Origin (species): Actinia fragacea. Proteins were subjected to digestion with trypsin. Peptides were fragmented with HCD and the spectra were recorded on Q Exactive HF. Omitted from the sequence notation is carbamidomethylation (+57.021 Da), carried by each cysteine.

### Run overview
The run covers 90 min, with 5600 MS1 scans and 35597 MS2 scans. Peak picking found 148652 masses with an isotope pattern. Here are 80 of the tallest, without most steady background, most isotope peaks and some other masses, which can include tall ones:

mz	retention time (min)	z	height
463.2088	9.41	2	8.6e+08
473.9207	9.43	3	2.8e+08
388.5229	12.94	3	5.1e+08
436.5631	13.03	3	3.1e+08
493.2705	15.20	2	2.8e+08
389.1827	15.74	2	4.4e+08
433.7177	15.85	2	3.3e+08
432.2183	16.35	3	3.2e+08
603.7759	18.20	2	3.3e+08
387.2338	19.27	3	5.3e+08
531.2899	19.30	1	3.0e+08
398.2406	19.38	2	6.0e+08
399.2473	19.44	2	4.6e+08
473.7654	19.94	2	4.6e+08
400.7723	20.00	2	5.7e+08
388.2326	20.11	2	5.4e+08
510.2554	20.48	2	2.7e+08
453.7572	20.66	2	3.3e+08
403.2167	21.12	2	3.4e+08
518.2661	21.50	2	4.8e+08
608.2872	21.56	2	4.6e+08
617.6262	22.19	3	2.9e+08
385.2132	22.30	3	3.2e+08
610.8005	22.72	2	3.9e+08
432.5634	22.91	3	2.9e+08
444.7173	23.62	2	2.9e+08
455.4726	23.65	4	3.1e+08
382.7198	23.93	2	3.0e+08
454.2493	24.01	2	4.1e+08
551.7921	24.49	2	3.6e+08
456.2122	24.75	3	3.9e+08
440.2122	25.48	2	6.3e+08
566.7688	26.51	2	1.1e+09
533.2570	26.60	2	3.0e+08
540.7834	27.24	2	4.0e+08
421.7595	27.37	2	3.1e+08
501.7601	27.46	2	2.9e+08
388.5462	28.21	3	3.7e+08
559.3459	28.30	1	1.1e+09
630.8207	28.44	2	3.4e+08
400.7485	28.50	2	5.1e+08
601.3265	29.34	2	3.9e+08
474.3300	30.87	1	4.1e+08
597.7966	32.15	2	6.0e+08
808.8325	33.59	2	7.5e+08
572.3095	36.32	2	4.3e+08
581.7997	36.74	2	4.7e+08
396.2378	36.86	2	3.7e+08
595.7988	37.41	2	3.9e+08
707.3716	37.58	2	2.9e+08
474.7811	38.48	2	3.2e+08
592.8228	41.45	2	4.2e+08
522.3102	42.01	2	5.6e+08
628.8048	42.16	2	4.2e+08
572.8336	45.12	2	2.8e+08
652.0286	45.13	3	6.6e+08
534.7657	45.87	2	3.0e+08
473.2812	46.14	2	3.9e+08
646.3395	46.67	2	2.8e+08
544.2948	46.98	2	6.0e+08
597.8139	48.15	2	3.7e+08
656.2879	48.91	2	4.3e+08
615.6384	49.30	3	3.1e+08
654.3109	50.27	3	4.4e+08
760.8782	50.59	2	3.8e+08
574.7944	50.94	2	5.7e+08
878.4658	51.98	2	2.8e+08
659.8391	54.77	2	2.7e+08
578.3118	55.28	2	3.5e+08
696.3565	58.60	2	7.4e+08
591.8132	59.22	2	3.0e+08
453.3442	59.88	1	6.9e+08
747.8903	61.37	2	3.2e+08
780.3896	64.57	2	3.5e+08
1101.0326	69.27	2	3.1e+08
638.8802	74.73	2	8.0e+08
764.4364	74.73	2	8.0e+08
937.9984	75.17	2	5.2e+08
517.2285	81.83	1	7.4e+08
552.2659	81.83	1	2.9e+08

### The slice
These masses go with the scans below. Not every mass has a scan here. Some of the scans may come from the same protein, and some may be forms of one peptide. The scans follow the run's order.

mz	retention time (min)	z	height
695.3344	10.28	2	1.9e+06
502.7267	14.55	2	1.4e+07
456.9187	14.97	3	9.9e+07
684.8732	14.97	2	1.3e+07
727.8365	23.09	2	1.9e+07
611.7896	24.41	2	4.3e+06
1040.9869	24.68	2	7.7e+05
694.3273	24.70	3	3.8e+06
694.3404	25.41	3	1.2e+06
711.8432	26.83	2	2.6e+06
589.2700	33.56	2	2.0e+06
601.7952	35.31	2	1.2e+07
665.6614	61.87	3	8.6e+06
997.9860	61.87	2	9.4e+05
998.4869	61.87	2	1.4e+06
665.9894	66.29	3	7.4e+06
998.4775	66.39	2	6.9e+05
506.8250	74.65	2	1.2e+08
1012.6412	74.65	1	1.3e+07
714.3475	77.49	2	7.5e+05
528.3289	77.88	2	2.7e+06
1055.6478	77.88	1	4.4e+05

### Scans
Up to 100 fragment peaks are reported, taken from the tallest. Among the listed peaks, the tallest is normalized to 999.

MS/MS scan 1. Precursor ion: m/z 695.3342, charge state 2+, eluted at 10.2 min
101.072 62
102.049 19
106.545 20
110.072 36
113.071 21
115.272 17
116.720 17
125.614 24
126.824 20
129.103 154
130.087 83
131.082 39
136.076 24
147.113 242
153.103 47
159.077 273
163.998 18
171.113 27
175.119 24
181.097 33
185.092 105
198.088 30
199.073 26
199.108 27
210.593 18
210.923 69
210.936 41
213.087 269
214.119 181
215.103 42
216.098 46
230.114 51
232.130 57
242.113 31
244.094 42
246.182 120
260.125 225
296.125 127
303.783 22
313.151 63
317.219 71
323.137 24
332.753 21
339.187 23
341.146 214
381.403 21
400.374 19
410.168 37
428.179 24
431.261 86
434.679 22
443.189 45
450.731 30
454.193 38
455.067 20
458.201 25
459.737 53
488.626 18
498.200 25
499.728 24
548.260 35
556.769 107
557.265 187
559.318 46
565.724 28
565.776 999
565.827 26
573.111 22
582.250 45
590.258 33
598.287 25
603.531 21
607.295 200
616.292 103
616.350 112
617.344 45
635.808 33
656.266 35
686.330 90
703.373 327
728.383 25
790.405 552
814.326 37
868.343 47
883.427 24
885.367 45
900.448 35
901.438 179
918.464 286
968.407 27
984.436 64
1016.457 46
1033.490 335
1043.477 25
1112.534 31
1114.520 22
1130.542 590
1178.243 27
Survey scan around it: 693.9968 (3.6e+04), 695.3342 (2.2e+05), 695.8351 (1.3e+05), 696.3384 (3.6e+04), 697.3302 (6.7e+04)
Peak annotations:
147.113 y1 +K
246.182 y2 +V
317.219 y3 +A
431.261 y4 +N
559.318 y5 +Q
616.350 y6 +G
703.373 y7 +S
790.405 y8 +S
159.077 b2 +TG
129.103 y1-H2O
130.087 y1-NH3
131.082 a2
101.072 imm. Q
Peptide call: TGMPDPSSGQNAVK with an M+1 precursor
Est. probability: 99%
Protein: Uncharacterized protein LOC116305864 (LOC116305864, A0A6P8J0K9, Actinia tenebrosa)

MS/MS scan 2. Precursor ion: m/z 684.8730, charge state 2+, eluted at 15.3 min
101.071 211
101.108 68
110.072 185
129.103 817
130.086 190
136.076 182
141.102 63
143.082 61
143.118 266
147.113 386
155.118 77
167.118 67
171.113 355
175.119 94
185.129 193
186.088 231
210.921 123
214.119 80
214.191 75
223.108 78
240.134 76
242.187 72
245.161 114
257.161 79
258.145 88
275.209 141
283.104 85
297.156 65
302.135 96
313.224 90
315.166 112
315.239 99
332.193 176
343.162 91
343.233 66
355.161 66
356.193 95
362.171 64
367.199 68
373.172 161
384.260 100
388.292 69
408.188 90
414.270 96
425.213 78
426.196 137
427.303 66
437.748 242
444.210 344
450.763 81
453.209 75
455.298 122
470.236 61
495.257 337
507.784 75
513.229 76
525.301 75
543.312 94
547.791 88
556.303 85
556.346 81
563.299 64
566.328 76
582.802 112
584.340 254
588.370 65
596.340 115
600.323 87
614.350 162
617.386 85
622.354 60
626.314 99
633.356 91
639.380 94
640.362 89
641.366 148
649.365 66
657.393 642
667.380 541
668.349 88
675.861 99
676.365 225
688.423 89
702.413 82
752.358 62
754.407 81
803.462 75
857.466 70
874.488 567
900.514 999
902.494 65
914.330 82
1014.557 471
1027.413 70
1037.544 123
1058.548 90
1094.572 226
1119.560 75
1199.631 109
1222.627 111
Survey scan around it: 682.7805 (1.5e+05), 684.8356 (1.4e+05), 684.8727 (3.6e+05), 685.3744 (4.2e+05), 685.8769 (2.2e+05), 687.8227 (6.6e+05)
Peak annotations:
147.113 y1 +K
332.193 y3 +GQ
495.257 y4 +Y
752.358 y7 +AAD
617.386 b5
688.423 b6 +A
874.488 b8 +AD
437.748 b8^2
1037.544 b9 +Y
1094.572 b10 +G
547.791 b10^2
1222.627 b11 +Q
129.103 y1-H2O
130.086 y1-NH3
257.161 y2-H2O
258.145 y2-NH3
315.166 y3-NH3
857.466 b8-NH3
675.861 prec-H2O^2
676.365 prec-NH3^2
101.071 imm. Q
101.108 imm. K
110.072 imm. H
136.076 imm. Y
Peptide call: RPLHIAADYGQK
Est. probability: 99%
Protein: Myotrophin-like (LOC116286781, A0A6P8GY91, Actinia tenebrosa)

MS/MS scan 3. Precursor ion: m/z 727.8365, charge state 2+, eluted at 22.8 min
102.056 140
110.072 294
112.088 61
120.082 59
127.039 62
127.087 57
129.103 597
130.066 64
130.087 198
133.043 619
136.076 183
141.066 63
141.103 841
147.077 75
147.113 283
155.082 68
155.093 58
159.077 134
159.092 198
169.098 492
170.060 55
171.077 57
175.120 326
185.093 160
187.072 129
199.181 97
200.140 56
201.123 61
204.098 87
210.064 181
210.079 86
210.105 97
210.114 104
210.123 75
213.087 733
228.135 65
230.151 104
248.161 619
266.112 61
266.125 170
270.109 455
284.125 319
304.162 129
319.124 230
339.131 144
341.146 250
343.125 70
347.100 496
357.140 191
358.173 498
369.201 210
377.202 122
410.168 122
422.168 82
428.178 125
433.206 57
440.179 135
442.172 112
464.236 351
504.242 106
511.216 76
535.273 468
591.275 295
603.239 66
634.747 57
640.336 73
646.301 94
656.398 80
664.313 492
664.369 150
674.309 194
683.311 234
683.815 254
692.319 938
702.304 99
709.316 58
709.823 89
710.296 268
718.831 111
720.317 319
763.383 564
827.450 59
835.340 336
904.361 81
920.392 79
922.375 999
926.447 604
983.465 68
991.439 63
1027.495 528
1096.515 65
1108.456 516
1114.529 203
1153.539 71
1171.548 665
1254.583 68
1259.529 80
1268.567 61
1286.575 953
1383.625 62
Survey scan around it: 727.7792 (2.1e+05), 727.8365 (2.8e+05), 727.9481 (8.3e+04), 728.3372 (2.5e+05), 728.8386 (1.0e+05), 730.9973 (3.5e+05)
Peak annotations:
147.113 y1 +K
248.161 y2 +T
377.202 y3 +E
464.236 y4 +S
535.273 y5 +A
664.313 y6 +E
763.383 y7 +V
926.447 y8 +Y
1027.495 y9 +T
1114.529 y10 +S
1171.548 y11 +G
1286.575 y12 +D
1383.625 y13 +P
692.319 y13^2
169.098 b2 +AP
284.125 b3 +D
341.146 b4 +G
428.178 b5 +S
991.439 b10
129.103 y1-H2O
130.087 y1-NH3
230.151 y2-H2O
646.301 y6-H2O
1096.515 y10-H2O
1153.539 y11-H2O
1268.567 y12-H2O
683.311 y13-H2O^2
266.112 b3-H2O
410.168 b5-H2O
511.216 b6-H2O
141.103 a2
718.831 prec-H2O^2
141.066 int AS-H2O
159.077 int AS
185.093 int PD-CO
213.087 int PD
270.109 int PDG
357.140 int PDGS
102.056 imm. E
136.076 imm. Y
683.815 y13-H2O^2 13C
Peptide call: APDGSTYVEASETK
Est. probability: 99%
Protein: Myotrophin-like (LOC116286781, A0A6P8GY91, Actinia tenebrosa)

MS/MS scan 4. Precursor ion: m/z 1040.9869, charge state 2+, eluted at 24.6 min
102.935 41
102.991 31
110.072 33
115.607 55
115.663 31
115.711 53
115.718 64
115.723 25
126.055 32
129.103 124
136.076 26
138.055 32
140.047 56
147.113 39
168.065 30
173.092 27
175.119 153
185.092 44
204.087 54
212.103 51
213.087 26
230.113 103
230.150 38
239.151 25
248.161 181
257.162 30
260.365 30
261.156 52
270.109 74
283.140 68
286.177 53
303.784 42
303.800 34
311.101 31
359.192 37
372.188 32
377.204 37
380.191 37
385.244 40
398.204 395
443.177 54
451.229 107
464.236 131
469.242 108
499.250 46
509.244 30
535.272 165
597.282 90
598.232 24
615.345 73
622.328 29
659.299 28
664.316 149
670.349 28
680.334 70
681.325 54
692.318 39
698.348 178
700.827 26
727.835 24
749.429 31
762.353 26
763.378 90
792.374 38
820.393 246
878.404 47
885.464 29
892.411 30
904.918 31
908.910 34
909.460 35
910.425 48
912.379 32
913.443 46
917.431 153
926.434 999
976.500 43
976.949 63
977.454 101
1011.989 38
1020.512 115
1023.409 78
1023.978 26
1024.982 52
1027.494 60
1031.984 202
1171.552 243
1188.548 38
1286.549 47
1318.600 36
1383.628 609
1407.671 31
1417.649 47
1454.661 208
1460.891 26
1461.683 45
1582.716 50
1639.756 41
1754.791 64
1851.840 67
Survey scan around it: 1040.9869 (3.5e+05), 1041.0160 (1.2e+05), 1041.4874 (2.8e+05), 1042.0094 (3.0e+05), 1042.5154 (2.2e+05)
Relative to scan 3, this peptide measures about 626.30 Da heavier. Shared peaks include scan 3's y5, y6, y7, y8, y9, y11, y13 and y13^2. Moved by the same mass: that scan's b3 to 910.425 (b10 here).
Peak annotations:
147.113 y1 +K
248.161 y2 +T
377.204 y3 +E
464.236 y4 +S
535.272 y5 +A
664.316 y6 +E
763.378 y7 +V
926.434 y8 +Y
1027.494 y9 +T
1171.552 y11 +GS
1383.628 y13 +PD
692.318 y13^2
1454.661 y14 +A
727.835 y14^2
820.393 y16^2 +GK
1754.791 y17 +N(deam)
1851.840 y18 +P
976.949 y19^2 +T
230.113 b3 +GAT
698.348 b8
910.425 b10 +PD
1318.600 b14
1417.649 b15 +V
129.103 y1-H2O
230.150 y2-H2O
359.192 y3-H2O
917.431 y18-H2O^2
212.103 b3-H2O
680.334 b8-H2O
681.325 b8-NH3
892.411 b10-H2O
700.827 b15-NH3^2
908.910 b19-NH3^2
670.349 a8
1031.984 prec-H2O^2
173.092 int AT
185.092 int PN(deam)-CO
213.087 int PN(deam)
257.162 int GKA
270.109 int PN(deam)G
372.188 int N(deam)GKA
398.204 int PN(deam)GK
469.242 int PN(deam)GKA
136.076 imm. Y
977.454 y19^2 13C
Peptide call: GATPN(deam)GKAPDGSTYVEASETK
Est. probability: 99%
Protein: Myotrophin-like (LOC116286781, A0A6P8GY91, Actinia tenebrosa)

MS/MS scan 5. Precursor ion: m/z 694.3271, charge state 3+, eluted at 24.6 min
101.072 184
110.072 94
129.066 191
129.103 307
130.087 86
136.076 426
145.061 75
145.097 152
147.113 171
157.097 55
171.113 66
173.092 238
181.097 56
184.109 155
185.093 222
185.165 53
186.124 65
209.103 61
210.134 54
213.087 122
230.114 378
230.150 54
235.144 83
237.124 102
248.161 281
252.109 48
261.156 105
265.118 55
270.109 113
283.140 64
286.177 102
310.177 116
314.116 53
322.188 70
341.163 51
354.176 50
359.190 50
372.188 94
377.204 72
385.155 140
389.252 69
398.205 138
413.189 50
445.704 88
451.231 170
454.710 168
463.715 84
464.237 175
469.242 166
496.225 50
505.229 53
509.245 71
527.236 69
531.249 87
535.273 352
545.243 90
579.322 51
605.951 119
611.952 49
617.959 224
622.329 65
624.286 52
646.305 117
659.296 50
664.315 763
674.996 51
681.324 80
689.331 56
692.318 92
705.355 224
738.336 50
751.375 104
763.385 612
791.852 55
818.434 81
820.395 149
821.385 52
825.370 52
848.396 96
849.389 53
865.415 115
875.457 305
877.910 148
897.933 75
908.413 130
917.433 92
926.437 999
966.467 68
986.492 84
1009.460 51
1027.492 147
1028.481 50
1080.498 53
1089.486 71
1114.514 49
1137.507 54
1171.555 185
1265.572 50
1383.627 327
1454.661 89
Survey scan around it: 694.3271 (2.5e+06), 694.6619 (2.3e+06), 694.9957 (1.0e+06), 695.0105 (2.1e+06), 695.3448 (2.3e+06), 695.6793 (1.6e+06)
The same neutral mass as scan 4, at another charge and at about the same time. Recurring here: scan 4's y6, y7, y9, y11, y13, y13^2, y14 and y16^2.
Peak annotations:
147.113 y1 +K
248.161 y2 +T
377.204 y3 +E
464.237 y4 +S
535.273 y5 +A
664.315 y6 +E
763.385 y7 +V
1027.492 y9 +TY
1171.555 y11 +GS
1383.627 y13 +PD
692.318 y13^2
1454.661 y14 +A
820.395 y16^2 +GK
877.910 y17^2 +N(deam)
617.959 y18^3 +P
129.066 b2 +GA
230.114 b3 +T
398.205 b9^2
129.103 y1-H2O
130.087 y1-NH3
230.150 y2-H2O
359.190 y3-H2O
646.305 y6-H2O
917.433 y18-H2O^2
681.324 b8-NH3
341.163 b8-NH3^2
908.413 b19-H2O^2
101.072 a2
145.061 int GS
145.097 int AT-CO
173.092 int AT
185.093 int PN(deam)-CO
186.124 int GK
213.087 int PN(deam)
237.124 int TY-CO
265.118 int TY
270.109 int PN(deam)G
372.188 int N(deam)GKA
469.242 int PN(deam)GKA
136.076 imm. Y
Peptide call: GATPN(deam)GKAPDGSTYVEASETK
Est. probability: 98%
Protein: Myotrophin-like (LOC116286781, A0A6P8GY91, Actinia tenebrosa)

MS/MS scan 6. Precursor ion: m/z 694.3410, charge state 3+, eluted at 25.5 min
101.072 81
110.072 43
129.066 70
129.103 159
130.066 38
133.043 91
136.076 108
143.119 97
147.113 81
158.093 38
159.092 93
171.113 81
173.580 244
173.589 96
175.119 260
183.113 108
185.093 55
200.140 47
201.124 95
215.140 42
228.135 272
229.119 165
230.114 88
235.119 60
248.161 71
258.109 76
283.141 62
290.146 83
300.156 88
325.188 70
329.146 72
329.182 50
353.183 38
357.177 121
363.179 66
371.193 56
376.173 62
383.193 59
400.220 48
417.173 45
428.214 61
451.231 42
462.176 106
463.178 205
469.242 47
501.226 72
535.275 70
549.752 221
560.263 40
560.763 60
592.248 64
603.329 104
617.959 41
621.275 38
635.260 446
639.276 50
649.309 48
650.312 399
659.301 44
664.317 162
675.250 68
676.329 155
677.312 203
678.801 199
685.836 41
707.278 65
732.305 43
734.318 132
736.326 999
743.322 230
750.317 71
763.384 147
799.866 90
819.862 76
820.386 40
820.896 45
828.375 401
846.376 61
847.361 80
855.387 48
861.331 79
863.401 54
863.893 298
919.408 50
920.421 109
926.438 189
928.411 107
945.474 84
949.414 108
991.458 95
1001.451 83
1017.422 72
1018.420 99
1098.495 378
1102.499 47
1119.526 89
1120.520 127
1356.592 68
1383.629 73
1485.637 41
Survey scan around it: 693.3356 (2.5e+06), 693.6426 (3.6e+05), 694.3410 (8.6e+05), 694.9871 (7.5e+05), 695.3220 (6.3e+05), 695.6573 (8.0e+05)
Peak annotations:
147.113 y1 +K
248.161 y2 +T
535.275 y5 +ASE
664.317 y6 +E
763.384 y7 +V
926.438 y8 +Y
1383.629 y13
820.386 y16^2 +GKA
129.066 b2 +GA
230.114 b3 +T
659.301 b14^2
129.103 y1-H2O
799.866 b17-H2O^2
101.072 a2
136.076 imm. Y
Peptide call: GATPNGKAPDGSTYVEASETK with an M+1 precursor
Est. probability: 85%
Not ruled out: GATPN(deam)GKAPDGSTYVEASETK (prob. 5%)
The extra dalton could be deamidation or an isotope peak.
Protein: Myotrophin-like (LOC116286781, A0A6P8GY91, Actinia tenebrosa)

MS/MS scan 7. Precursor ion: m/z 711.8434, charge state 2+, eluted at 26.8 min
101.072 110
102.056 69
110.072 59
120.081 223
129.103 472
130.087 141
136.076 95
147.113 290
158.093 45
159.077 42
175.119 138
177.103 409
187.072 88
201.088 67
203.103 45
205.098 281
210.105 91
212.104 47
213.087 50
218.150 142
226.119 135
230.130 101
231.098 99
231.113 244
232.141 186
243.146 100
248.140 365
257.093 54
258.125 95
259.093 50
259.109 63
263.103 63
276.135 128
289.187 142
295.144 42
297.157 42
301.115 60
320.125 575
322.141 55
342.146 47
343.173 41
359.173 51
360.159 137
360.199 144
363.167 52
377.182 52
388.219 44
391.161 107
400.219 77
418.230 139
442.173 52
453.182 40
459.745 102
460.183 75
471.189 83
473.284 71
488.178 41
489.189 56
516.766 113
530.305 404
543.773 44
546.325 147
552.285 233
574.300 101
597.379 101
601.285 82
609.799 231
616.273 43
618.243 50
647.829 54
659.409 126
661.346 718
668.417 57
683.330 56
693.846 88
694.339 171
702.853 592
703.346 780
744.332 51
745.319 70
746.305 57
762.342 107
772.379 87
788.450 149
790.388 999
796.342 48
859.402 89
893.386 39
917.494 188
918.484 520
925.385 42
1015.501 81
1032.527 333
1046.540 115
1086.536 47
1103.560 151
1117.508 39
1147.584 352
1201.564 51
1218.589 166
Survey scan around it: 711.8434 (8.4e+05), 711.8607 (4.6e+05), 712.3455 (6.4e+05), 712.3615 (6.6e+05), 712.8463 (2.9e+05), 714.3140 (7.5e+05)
Peak annotations:
175.119 y1 +R
232.141 y2 +G
360.199 y3 +Q
473.284 y4 +L
530.305 y5 +G
661.346 y6 +M
790.388 y7 +E
918.484 y8 +K
459.745 y8^2
1032.527 y9 +N
516.766 y9^2
1103.560 y10 +A
552.285 y10^2
1218.589 y11 +D
609.799 y11^2
683.330 y12^2 +F
205.098 b2 +GF
320.125 b3 +D
391.161 b4 +A
762.342 b7 +NKE
893.386 b8 +M
158.093 y1-NH3
343.173 y3-NH3
772.379 y7-H2O
1015.501 y9-NH3
1086.536 y10-NH3
543.773 y10-NH3^2
1201.564 y11-NH3
601.285 y11-NH3^2
488.178 b5-NH3
616.273 b6-NH3
744.332 b7-H2O
745.319 b7-NH3
177.103 a2
363.167 a4
159.077 int DA-CO
187.072 int DA
243.146 int NK
263.103 int FD
301.115 int DAN
101.072 imm. Q
102.056 imm. E
120.081 imm. F
Peptide call: GFDANKEMGLQGR
Est. probability: 99%
Protein: Myotrophin-like (LOC116286781, A0A6P8GY91, Actinia tenebrosa)

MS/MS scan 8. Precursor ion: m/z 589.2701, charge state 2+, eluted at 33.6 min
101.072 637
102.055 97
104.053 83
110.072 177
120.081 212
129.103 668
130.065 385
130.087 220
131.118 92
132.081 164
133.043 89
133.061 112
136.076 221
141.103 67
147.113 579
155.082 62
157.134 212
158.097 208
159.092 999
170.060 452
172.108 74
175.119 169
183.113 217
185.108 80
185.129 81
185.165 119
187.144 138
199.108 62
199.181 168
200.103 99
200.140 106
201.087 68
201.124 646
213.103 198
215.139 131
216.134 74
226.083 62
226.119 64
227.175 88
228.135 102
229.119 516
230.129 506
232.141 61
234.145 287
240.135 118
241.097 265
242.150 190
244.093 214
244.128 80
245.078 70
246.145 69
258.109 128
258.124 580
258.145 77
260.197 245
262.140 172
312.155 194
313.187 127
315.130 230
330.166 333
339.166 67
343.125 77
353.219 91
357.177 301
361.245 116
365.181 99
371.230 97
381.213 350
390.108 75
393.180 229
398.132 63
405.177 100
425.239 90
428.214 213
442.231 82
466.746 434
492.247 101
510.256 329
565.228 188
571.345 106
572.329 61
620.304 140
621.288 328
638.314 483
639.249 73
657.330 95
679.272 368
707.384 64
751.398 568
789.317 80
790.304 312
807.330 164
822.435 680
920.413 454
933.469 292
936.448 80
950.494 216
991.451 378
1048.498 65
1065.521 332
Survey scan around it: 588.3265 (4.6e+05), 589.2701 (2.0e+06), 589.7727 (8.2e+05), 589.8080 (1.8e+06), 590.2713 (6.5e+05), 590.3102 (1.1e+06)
Peak annotations:
147.113 y1 +K
262.140 y2 +D
393.180 y3 +M
565.228 y5 +GD
679.272 y6 +N
807.330 y7 +Q
920.413 y8 +L
991.451 y9 +A
258.124 b2 +WA
129.103 y1-H2O
130.087 y1-NH3
244.128 y2-H2O
789.317 y7-H2O
790.304 y7-NH3
230.129 a2
313.187 int ALQ
101.072 imm. Q
104.053 imm. M
159.092 imm. W
Peptide call: WALQNGDMDK
Est. probability: 99%
Protein: Myotrophin-like (LOC116286781, A0A6P8GY91, Actinia tenebrosa)

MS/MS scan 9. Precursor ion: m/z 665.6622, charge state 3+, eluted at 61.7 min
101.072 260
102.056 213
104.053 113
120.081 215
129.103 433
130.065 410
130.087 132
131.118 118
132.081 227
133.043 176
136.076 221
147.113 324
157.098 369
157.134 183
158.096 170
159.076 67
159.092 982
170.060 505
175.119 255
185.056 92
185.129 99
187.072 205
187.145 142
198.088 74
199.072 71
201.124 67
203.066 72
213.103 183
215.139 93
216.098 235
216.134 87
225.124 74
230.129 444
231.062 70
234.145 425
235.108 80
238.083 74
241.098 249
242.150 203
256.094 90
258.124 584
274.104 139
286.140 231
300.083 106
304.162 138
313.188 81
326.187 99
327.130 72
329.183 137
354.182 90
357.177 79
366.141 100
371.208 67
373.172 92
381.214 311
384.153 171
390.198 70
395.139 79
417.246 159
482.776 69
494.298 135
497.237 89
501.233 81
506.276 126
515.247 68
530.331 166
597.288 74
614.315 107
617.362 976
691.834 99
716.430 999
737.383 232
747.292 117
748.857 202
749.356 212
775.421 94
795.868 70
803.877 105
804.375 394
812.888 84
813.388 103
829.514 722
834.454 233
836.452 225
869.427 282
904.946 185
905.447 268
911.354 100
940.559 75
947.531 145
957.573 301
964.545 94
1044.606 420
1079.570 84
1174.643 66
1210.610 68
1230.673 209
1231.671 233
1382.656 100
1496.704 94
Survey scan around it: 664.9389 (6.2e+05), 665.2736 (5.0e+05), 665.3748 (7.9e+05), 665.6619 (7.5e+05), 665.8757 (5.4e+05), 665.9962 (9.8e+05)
Relative to scan 8, this peptide measures about 817.44 Da heavier. Recurring here: that scan's b2 and y1. Moved by the same mass: scan 8's y2 to 1079.570 (y9 here), y3 to 1210.610 (y10 here), y5 to 1382.656 (y12 here), y6 to 1496.704 (y13 here).
Peak annotations:
147.113 y1 +K
234.145 y2 +S
381.214 y3 +F
494.298 y4 +L
737.383 y6 +NE
836.452 y7 +V
964.545 y8 +K
482.776 y8^2
1079.570 y9 +D
1210.610 y10 +M
1382.656 y12 +GD
691.834 y12^2
1496.704 y13 +N
748.857 y13^2
812.888 y14^2 +Q
869.427 y15^2 +L
904.946 y16^2 +A
258.124 b2 +WA
371.208 b3 +L
129.103 y1-H2O
130.087 y1-NH3
216.134 y2-H2O
803.877 y14-H2O^2
804.375 y14-NH3^2
230.129 a2
313.188 int ALQ
357.177 int NEL
101.072 imm. Q
102.056 imm. E
104.053 imm. M
120.081 imm. F
159.092 imm. W
749.356 y13^2 13C
813.388 y14^2 13C
905.447 y16^2 13C
Peptide call: WALQNGDMDKVNELFSK
Est. probability: 99%
Protein: Myotrophin-like (LOC116286781, A0A6P8GY91, Actinia tenebrosa)

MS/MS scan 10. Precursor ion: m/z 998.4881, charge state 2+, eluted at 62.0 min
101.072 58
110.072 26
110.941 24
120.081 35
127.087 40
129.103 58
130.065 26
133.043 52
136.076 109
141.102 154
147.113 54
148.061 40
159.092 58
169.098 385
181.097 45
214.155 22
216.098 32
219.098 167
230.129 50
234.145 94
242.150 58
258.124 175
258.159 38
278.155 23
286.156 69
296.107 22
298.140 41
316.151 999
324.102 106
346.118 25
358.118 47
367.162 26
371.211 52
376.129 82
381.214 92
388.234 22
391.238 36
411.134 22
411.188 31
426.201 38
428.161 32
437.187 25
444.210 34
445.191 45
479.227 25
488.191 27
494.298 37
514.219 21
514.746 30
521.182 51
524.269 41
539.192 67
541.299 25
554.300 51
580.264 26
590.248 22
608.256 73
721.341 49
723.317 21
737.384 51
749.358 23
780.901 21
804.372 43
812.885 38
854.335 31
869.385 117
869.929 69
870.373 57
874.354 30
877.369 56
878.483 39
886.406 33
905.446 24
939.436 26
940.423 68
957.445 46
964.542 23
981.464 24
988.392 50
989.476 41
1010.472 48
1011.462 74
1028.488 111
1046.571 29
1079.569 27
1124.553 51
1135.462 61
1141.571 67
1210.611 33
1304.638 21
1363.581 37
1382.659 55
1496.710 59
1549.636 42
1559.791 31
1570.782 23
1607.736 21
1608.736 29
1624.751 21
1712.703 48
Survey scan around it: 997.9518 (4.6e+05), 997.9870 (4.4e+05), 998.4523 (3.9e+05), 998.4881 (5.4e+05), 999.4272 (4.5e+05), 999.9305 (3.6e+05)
Peak annotations:
147.113 y1 +K
234.145 y2 +S
381.214 y3 +F
494.298 y4 +L
737.384 y6 +NE
964.542 y8 +KV
1079.569 y9 +D
1210.611 y10 +M
1382.659 y12 +GD
1496.710 y13 +N
1624.751 y14 +Q
812.885 y14^2
258.124 b2 +WA
371.211 b3 +L
580.264 b10^2
129.103 y1-H2O
1607.736 y14-NH3
804.372 y14-NH3^2
230.129 a2
989.476 prec-NH3^2
101.072 imm. Q
120.081 imm. F
159.092 imm. W
1608.736 y14-NH3 13C
Peptide call: WALQNGDMDKVNELFSK with an M+1 precursor
Est. probability: 99%
Protein: Myotrophin-like (LOC116286781, A0A6P8GY91, Actinia tenebrosa)

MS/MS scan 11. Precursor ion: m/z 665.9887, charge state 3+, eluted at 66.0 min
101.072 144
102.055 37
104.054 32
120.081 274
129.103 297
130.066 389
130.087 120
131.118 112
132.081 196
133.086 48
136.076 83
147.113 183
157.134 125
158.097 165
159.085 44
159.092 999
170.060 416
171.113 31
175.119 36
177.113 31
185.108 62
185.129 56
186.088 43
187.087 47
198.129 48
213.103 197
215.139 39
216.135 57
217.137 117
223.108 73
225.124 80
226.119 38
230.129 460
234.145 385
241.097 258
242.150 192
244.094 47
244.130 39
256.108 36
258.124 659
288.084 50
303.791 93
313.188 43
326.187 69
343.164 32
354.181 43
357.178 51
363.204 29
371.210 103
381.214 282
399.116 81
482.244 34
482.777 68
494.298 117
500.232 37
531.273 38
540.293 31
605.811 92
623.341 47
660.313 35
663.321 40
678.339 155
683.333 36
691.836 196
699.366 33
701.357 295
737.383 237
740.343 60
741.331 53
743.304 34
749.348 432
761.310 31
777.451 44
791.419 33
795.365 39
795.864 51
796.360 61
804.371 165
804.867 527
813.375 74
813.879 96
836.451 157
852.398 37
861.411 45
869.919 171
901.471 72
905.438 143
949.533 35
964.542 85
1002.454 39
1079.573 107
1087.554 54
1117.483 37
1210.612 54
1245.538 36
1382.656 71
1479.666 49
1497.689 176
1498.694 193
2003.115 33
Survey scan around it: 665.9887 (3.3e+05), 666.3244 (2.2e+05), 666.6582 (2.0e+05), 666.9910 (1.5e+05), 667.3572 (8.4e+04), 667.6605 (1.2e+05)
Compared with scan 9, this peptide measures about 0.98 Da heavier. Recurring here: scan 9's y6, y7, y8, y8^2, y9, y10, y12 and y12^2. Moved by the same mass, divided by the ion's charge: scan 9's y13 to 1497.689, y13^2 to 749.348, y14^2 to 813.375, y15^2 to 869.919, y16^2 to 905.438.
Peak annotations:
147.113 y1 +K
234.145 y2 +S
381.214 y3 +F
494.298 y4 +L
623.341 y5 +E
737.383 y6 +N
836.451 y7 +V
964.542 y8 +K
482.777 y8^2
1079.573 y9 +D
540.293 y9^2
1210.612 y10 +M
605.811 y10^2
663.321 y11^2 +D
1382.656 y12 +G
691.836 y12^2
1497.689 y13 +N(deam)
749.348 y13^2
813.375 y14^2 +Q
869.919 y15^2 +L
905.438 y16^2 +A
258.124 b2 +WA
371.210 b3 +L
129.103 y1-H2O
130.087 y1-NH3
216.135 y2-H2O
363.204 y3-H2O
1479.666 y13-H2O
740.343 y13-H2O^2
804.371 y14-H2O^2
804.867 y14-NH3^2
861.411 y15-NH3^2
482.244 b4-NH3
230.129 a2
660.313 prec-NH3^3
157.134 int AL-CO
185.129 int AL
242.150 int LQ
244.094 int QN(deam)
244.130 int DK
288.084 int N(deam)GD
313.188 int ALQ
357.178 int LQN(deam)
101.072 imm. Q
102.055 imm. E
104.054 imm. M
120.081 imm. F
159.092 imm. W
813.879 y14^2 13C
1498.694 y13 13C
Peptide call: WALQN(deam)GDMDKVNELFSK
Est. probability: 99%
Protein: Myotrophin-like (LOC116286781, A0A6P8GY91, Actinia tenebrosa)

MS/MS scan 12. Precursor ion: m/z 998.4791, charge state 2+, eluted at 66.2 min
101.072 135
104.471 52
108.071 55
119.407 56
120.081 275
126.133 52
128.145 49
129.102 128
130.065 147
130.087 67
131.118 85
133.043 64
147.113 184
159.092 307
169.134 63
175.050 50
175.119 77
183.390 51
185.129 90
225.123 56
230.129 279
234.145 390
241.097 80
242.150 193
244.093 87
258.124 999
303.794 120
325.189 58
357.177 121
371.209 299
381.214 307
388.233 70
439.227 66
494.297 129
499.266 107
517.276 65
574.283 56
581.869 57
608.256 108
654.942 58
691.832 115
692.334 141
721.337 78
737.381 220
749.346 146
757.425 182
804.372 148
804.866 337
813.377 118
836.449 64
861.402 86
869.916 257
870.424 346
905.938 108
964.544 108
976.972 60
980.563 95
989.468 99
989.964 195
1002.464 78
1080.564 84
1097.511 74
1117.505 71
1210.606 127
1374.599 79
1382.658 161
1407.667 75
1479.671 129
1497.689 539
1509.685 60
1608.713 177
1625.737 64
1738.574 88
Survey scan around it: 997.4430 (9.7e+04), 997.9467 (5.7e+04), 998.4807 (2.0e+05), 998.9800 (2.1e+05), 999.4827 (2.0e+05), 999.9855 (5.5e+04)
The same neutral mass as scan 11, in a different charge state and at about the same time. Recurring here: scan 11's y8, y10, y12, y12^2, y13, y13^2, y14^2 and y15^2.
Peak annotations:
147.113 y1 +K
234.145 y2 +S
381.214 y3 +F
494.297 y4 +L
737.381 y6 +NE
836.449 y7 +V
964.544 y8 +K
1210.606 y10 +MD
1382.658 y12 +GD
691.832 y12^2
1497.689 y13 +N(deam)
749.346 y13^2
1625.737 y14 +Q
813.377 y14^2
869.916 y15^2 +L
258.124 b2 +WA
371.209 b3 +L
499.266 b4 +Q
129.102 y1-H2O
130.087 y1-NH3
1479.671 y13-H2O
1608.713 y14-NH3
804.372 y14-H2O^2
804.866 y14-NH3^2
861.402 y15-NH3^2
230.129 a2
989.468 prec-H2O^2
989.964 prec-NH3^2
185.129 int AL
242.150 int LQ
244.093 int QN(deam)
357.177 int LQN(deam)
101.072 imm. Q
120.081 imm. F
159.092 imm. W
692.334 y12^2 13C
870.424 y15^2 13C
Peptide call: WALQN(deam)GDMDKVNELFSK
Est. probability: 99%
Protein: Myotrophin-like (LOC116286781, A0A6P8GY91, Actinia tenebrosa)

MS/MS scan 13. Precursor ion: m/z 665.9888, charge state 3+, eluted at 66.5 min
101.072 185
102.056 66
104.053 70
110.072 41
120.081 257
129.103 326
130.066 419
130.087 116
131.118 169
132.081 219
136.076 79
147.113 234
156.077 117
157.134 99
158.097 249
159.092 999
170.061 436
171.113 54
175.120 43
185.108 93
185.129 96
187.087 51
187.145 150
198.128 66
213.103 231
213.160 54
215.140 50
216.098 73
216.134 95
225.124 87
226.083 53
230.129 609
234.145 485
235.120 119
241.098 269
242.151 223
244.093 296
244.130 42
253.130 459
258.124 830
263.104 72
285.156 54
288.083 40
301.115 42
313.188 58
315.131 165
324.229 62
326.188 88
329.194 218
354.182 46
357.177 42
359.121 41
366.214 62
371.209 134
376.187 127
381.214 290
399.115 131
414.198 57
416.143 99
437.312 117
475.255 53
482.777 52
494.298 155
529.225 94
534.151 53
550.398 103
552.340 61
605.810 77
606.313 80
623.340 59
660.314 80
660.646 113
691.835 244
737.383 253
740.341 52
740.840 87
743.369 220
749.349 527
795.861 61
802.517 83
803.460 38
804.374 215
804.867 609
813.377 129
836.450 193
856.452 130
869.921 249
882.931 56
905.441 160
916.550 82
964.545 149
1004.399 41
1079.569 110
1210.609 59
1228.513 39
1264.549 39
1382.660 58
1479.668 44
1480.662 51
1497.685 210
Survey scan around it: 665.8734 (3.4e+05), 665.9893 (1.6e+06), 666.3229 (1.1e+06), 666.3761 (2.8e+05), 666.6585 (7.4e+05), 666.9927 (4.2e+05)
The same precursor as scan 11. The peaks in common include scan 11's y10^2, y12, y12^2, y13, y13^2, y14^2, y15^2 and y16^2.
Peak annotations:
147.113 y1 +K
234.145 y2 +S
381.214 y3 +F
494.298 y4 +L
623.340 y5 +E
737.383 y6 +N
836.450 y7 +V
964.545 y8 +K
482.777 y8^2
1079.569 y9 +D
1210.609 y10 +M
605.810 y10^2
1382.660 y12 +GD
691.835 y12^2
1497.685 y13 +N(deam)
749.349 y13^2
813.377 y14^2 +Q
869.921 y15^2 +L
905.441 y16^2 +A
258.124 b2 +WA
371.209 b3 +L
129.103 y1-H2O
130.087 y1-NH3
216.134 y2-H2O
606.313 y5-NH3
1479.668 y13-H2O
1480.662 y13-NH3
740.341 y13-H2O^2
740.840 y13-NH3^2
804.374 y14-H2O^2
804.867 y14-NH3^2
230.129 a2
660.314 prec-NH3^3
157.134 int AL-CO
185.129 int AL
216.098 int QN(deam)-CO
242.151 int LQ
244.093 int QN(deam)
244.130 int DK
288.083 int N(deam)GD
301.115 int QN(deam)G
313.188 int ALQ
357.177 int LQN(deam)
414.198 int LQN(deam)G
416.143 int QN(deam)GD
101.072 imm. Q
102.056 imm. E
104.053 imm. M
120.081 imm. F
159.092 imm. W
660.646 prec-NH3^3 13C
Peptide call: WALQN(deam)GDMDKVNELFSK
Est. probability: 99%
Protein: Myotrophin-like (LOC116286781, A0A6P8GY91, Actinia tenebrosa)

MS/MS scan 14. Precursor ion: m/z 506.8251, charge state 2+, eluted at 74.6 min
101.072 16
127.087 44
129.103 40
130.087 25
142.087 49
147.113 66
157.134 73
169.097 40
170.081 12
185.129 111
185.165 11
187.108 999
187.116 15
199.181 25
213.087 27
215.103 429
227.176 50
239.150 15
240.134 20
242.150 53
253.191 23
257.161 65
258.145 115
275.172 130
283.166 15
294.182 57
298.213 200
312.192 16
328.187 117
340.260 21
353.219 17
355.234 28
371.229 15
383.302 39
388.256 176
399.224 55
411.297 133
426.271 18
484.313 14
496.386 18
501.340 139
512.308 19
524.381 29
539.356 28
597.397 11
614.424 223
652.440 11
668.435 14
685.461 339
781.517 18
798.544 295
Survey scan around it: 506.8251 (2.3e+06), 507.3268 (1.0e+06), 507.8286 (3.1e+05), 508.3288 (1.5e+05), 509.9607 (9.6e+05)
Peak annotations:
147.113 y1 +K
275.172 y2 +Q
388.256 y3 +L
501.340 y4 +L
614.424 y5 +L
685.461 y6 +A
798.544 y7 +L
215.103 b2 +DV
328.187 b3 +L
399.224 b4 +A
512.308 b5 +L
129.103 y1-H2O
130.087 y1-NH3
257.161 y2-H2O
258.145 y2-NH3
371.229 y3-NH3
484.313 y4-NH3
597.397 y5-NH3
668.435 y6-NH3
781.517 y7-NH3
187.108 a2
157.134 int LA-CO
185.129 int LA
199.181 int LL-CO
227.176 int LL
242.150 int LQ
298.213 int LAL
340.260 int LLL
355.234 int LLQ
411.297 int LALL
101.072 imm. Q
Peptide call: DVLALLLQK
Est. probability: 99%
Protein: Myotrophin-like (LOC116286781, A0A6P8GY91, Actinia tenebrosa)

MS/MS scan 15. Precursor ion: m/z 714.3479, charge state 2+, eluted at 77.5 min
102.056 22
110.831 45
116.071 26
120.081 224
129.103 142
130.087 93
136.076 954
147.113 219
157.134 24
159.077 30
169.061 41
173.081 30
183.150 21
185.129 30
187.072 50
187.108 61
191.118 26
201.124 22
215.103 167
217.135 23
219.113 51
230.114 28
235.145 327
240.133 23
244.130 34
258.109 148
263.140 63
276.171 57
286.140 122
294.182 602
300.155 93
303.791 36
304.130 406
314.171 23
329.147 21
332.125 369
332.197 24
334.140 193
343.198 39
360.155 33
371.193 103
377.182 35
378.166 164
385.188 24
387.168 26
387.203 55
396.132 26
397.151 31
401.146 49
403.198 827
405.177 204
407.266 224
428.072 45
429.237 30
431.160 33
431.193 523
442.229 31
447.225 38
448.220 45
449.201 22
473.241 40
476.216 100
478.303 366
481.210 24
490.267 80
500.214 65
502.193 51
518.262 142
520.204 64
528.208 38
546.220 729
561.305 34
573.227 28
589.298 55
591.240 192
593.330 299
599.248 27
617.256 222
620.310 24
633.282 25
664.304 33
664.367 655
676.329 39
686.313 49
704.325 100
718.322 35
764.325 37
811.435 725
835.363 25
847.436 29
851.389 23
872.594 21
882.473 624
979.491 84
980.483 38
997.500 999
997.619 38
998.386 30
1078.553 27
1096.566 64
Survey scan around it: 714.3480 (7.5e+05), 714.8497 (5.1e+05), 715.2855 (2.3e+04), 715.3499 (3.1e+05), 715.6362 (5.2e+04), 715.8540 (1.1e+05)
Peak annotations:
147.113 y1 +K
294.182 y2 +F
407.266 y3 +L
478.303 y4 +A
593.330 y5 +D
664.367 y6 +A
811.435 y7 +F
882.473 y8 +A
997.500 y9 +D
1096.566 y10 +V
169.061 b2 +(pyro)-QG
332.125 b3 +Y
431.193 b4 +V
546.220 b5 +D
617.256 b6 +A
764.325 b7 +F
835.363 b8 +A
129.103 y1-H2O
130.087 y1-NH3
276.171 y2-H2O
979.491 y9-H2O
1078.553 y10-H2O
528.208 b5-H2O
599.248 b6-H2O
304.130 a3
403.198 a4
157.134 int AL-CO
159.077 int DA-CO
185.129 int AL
187.072 int DA
187.108 int VD-CO
191.118 int AF-CO
215.103 int VD
219.113 int AF
235.145 int YV-CO
258.109 int ADA
263.140 int YV
286.140 int VDA
300.155 int DAL
332.197 int ALF
334.140 int DAF
371.193 int ADAL
378.166 int YVD
405.177 int DAFA
447.225 int DALF
449.201 int YVDA
120.081 imm. F
136.076 imm. Y
Peptide call: (pyro)-QGYVDAFADALFK
Est. probability: 99%
Protein: Uncharacterized protein LOC116305864 (LOC116305864, A0A6P8J0K9, Actinia tenebrosa)

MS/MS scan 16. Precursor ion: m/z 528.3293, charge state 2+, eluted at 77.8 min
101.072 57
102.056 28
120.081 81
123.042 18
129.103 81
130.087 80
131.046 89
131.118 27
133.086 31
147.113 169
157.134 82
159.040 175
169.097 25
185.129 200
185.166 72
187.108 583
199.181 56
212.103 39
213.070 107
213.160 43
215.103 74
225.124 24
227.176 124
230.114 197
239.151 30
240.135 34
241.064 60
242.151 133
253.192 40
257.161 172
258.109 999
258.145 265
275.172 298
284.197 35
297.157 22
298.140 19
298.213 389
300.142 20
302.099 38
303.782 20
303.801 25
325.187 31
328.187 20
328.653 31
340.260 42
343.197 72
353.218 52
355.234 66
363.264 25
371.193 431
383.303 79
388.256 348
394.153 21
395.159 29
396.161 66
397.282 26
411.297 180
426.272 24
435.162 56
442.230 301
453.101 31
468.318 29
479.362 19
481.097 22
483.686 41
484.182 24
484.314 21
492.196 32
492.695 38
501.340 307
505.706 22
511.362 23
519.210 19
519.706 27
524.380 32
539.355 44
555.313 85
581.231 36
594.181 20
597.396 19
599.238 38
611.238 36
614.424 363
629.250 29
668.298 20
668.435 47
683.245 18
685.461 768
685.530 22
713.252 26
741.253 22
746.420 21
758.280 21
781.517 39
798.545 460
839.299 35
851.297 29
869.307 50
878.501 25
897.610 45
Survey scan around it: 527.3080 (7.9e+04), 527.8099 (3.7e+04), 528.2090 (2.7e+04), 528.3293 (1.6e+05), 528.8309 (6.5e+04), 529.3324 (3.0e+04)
Compared with scan 14, this peptide measures about 43.01 Da heavier. Shared peaks include scan 14's y1, y2, y3, y4, y5, y6 and y7. Shifted by that mass: that scan's b2 to 258.109, b3 to 371.193, b4 to 442.230, b5 to 555.313.
Peak annotations:
147.113 y1 +K
275.172 y2 +Q
388.256 y3 +L
501.340 y4 +L
614.424 y5 +L
685.461 y6 +A
798.545 y7 +L
897.610 y8 +V
159.040 b1 +(carb)-D
258.109 b2 +V
371.193 b3 +L
442.230 b4 +A
555.313 b5 +L
129.103 y1-H2O
130.087 y1-NH3
257.161 y2-H2O
258.145 y2-NH3
484.314 y4-NH3
597.396 y5-NH3
668.435 y6-NH3
781.517 y7-NH3
131.046 a1
230.114 a2
343.197 a3
157.134 int LA-CO
185.129 int LA
185.166 int VL-CO
199.181 int LL-CO
213.160 int VL
227.176 int LL
242.151 int LQ
284.197 int VLA
298.213 int LAL
340.260 int LLL
355.234 int LLQ
397.282 int VLAL
411.297 int LALL
468.318 int LLLQ
101.072 imm. Q
Peptide call: (carb)-DVLALLLQK
Est. probability: 90%
Protein: Myotrophin-like (LOC116286781, A0A6P8GY91, Actinia tenebrosa)

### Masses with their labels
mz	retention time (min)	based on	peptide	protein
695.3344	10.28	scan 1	TGMPDPSSGQNAVK with an M+1 precursor	Uncharacterized protein LOC116305864 (A0A6P8J0K9)
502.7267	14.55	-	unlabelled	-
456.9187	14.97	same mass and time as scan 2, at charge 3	RPLHIAADYGQK	Myotrophin-like (A0A6P8GY91)
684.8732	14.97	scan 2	RPLHIAADYGQK	Myotrophin-like (A0A6P8GY91)
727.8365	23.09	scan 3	APDGSTYVEASETK	Myotrophin-like (A0A6P8GY91)
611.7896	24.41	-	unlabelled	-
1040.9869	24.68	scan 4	GATPN(deam)GKAPDGSTYVEASETK	Myotrophin-like (A0A6P8GY91)
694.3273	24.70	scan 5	GATPN(deam)GKAPDGSTYVEASETK	Myotrophin-like (A0A6P8GY91)
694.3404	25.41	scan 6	GATPNGKAPDGSTYVEASETK with an M+1 precursor	Myotrophin-like (A0A6P8GY91)
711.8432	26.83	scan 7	GFDANKEMGLQGR	Myotrophin-like (A0A6P8GY91)
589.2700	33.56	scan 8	WALQNGDMDK	Myotrophin-like (A0A6P8GY91)
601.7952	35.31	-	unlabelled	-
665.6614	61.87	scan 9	WALQNGDMDKVNELFSK	Myotrophin-like (A0A6P8GY91)
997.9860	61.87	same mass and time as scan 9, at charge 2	WALQNGDMDKVNELFSK	Myotrophin-like (A0A6P8GY91)
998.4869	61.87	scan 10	WALQNGDMDKVNELFSK with an M+1 precursor	Myotrophin-like (A0A6P8GY91)
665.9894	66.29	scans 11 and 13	WALQN(deam)GDMDKVNELFSK	Myotrophin-like (A0A6P8GY91)
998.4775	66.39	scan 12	WALQN(deam)GDMDKVNELFSK	Myotrophin-like (A0A6P8GY91)
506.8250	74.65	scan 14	DVLALLLQK	Myotrophin-like (A0A6P8GY91)
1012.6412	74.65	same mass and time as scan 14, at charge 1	DVLALLLQK	Myotrophin-like (A0A6P8GY91)
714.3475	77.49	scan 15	(pyro)-QGYVDAFADALFK	Uncharacterized protein LOC116305864 (A0A6P8J0K9)
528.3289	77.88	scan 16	(carb)-DVLALLLQK	Myotrophin-like (A0A6P8GY91)
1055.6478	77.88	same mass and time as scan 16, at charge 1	(carb)-DVLALLLQK	Myotrophin-like (A0A6P8GY91)

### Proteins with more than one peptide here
- Scans 1 and 15: 2 peptides of Uncharacterized protein LOC116305864 (LOC116305864, A0A6P8J0K9, Actinia tenebrosa). These scans cover residues 322-334 and 419-432 of its 1116 residues.
- Scans 2, 3, 4, 5, 6, 7, 8, 9, 10, 11, 12, 13, 14 and 16: 7 peptides of Myotrophin-like (LOC116286781, A0A6P8GY91, Actinia tenebrosa). These scans cover residues 7-57 and 91-111 of its 123 residues.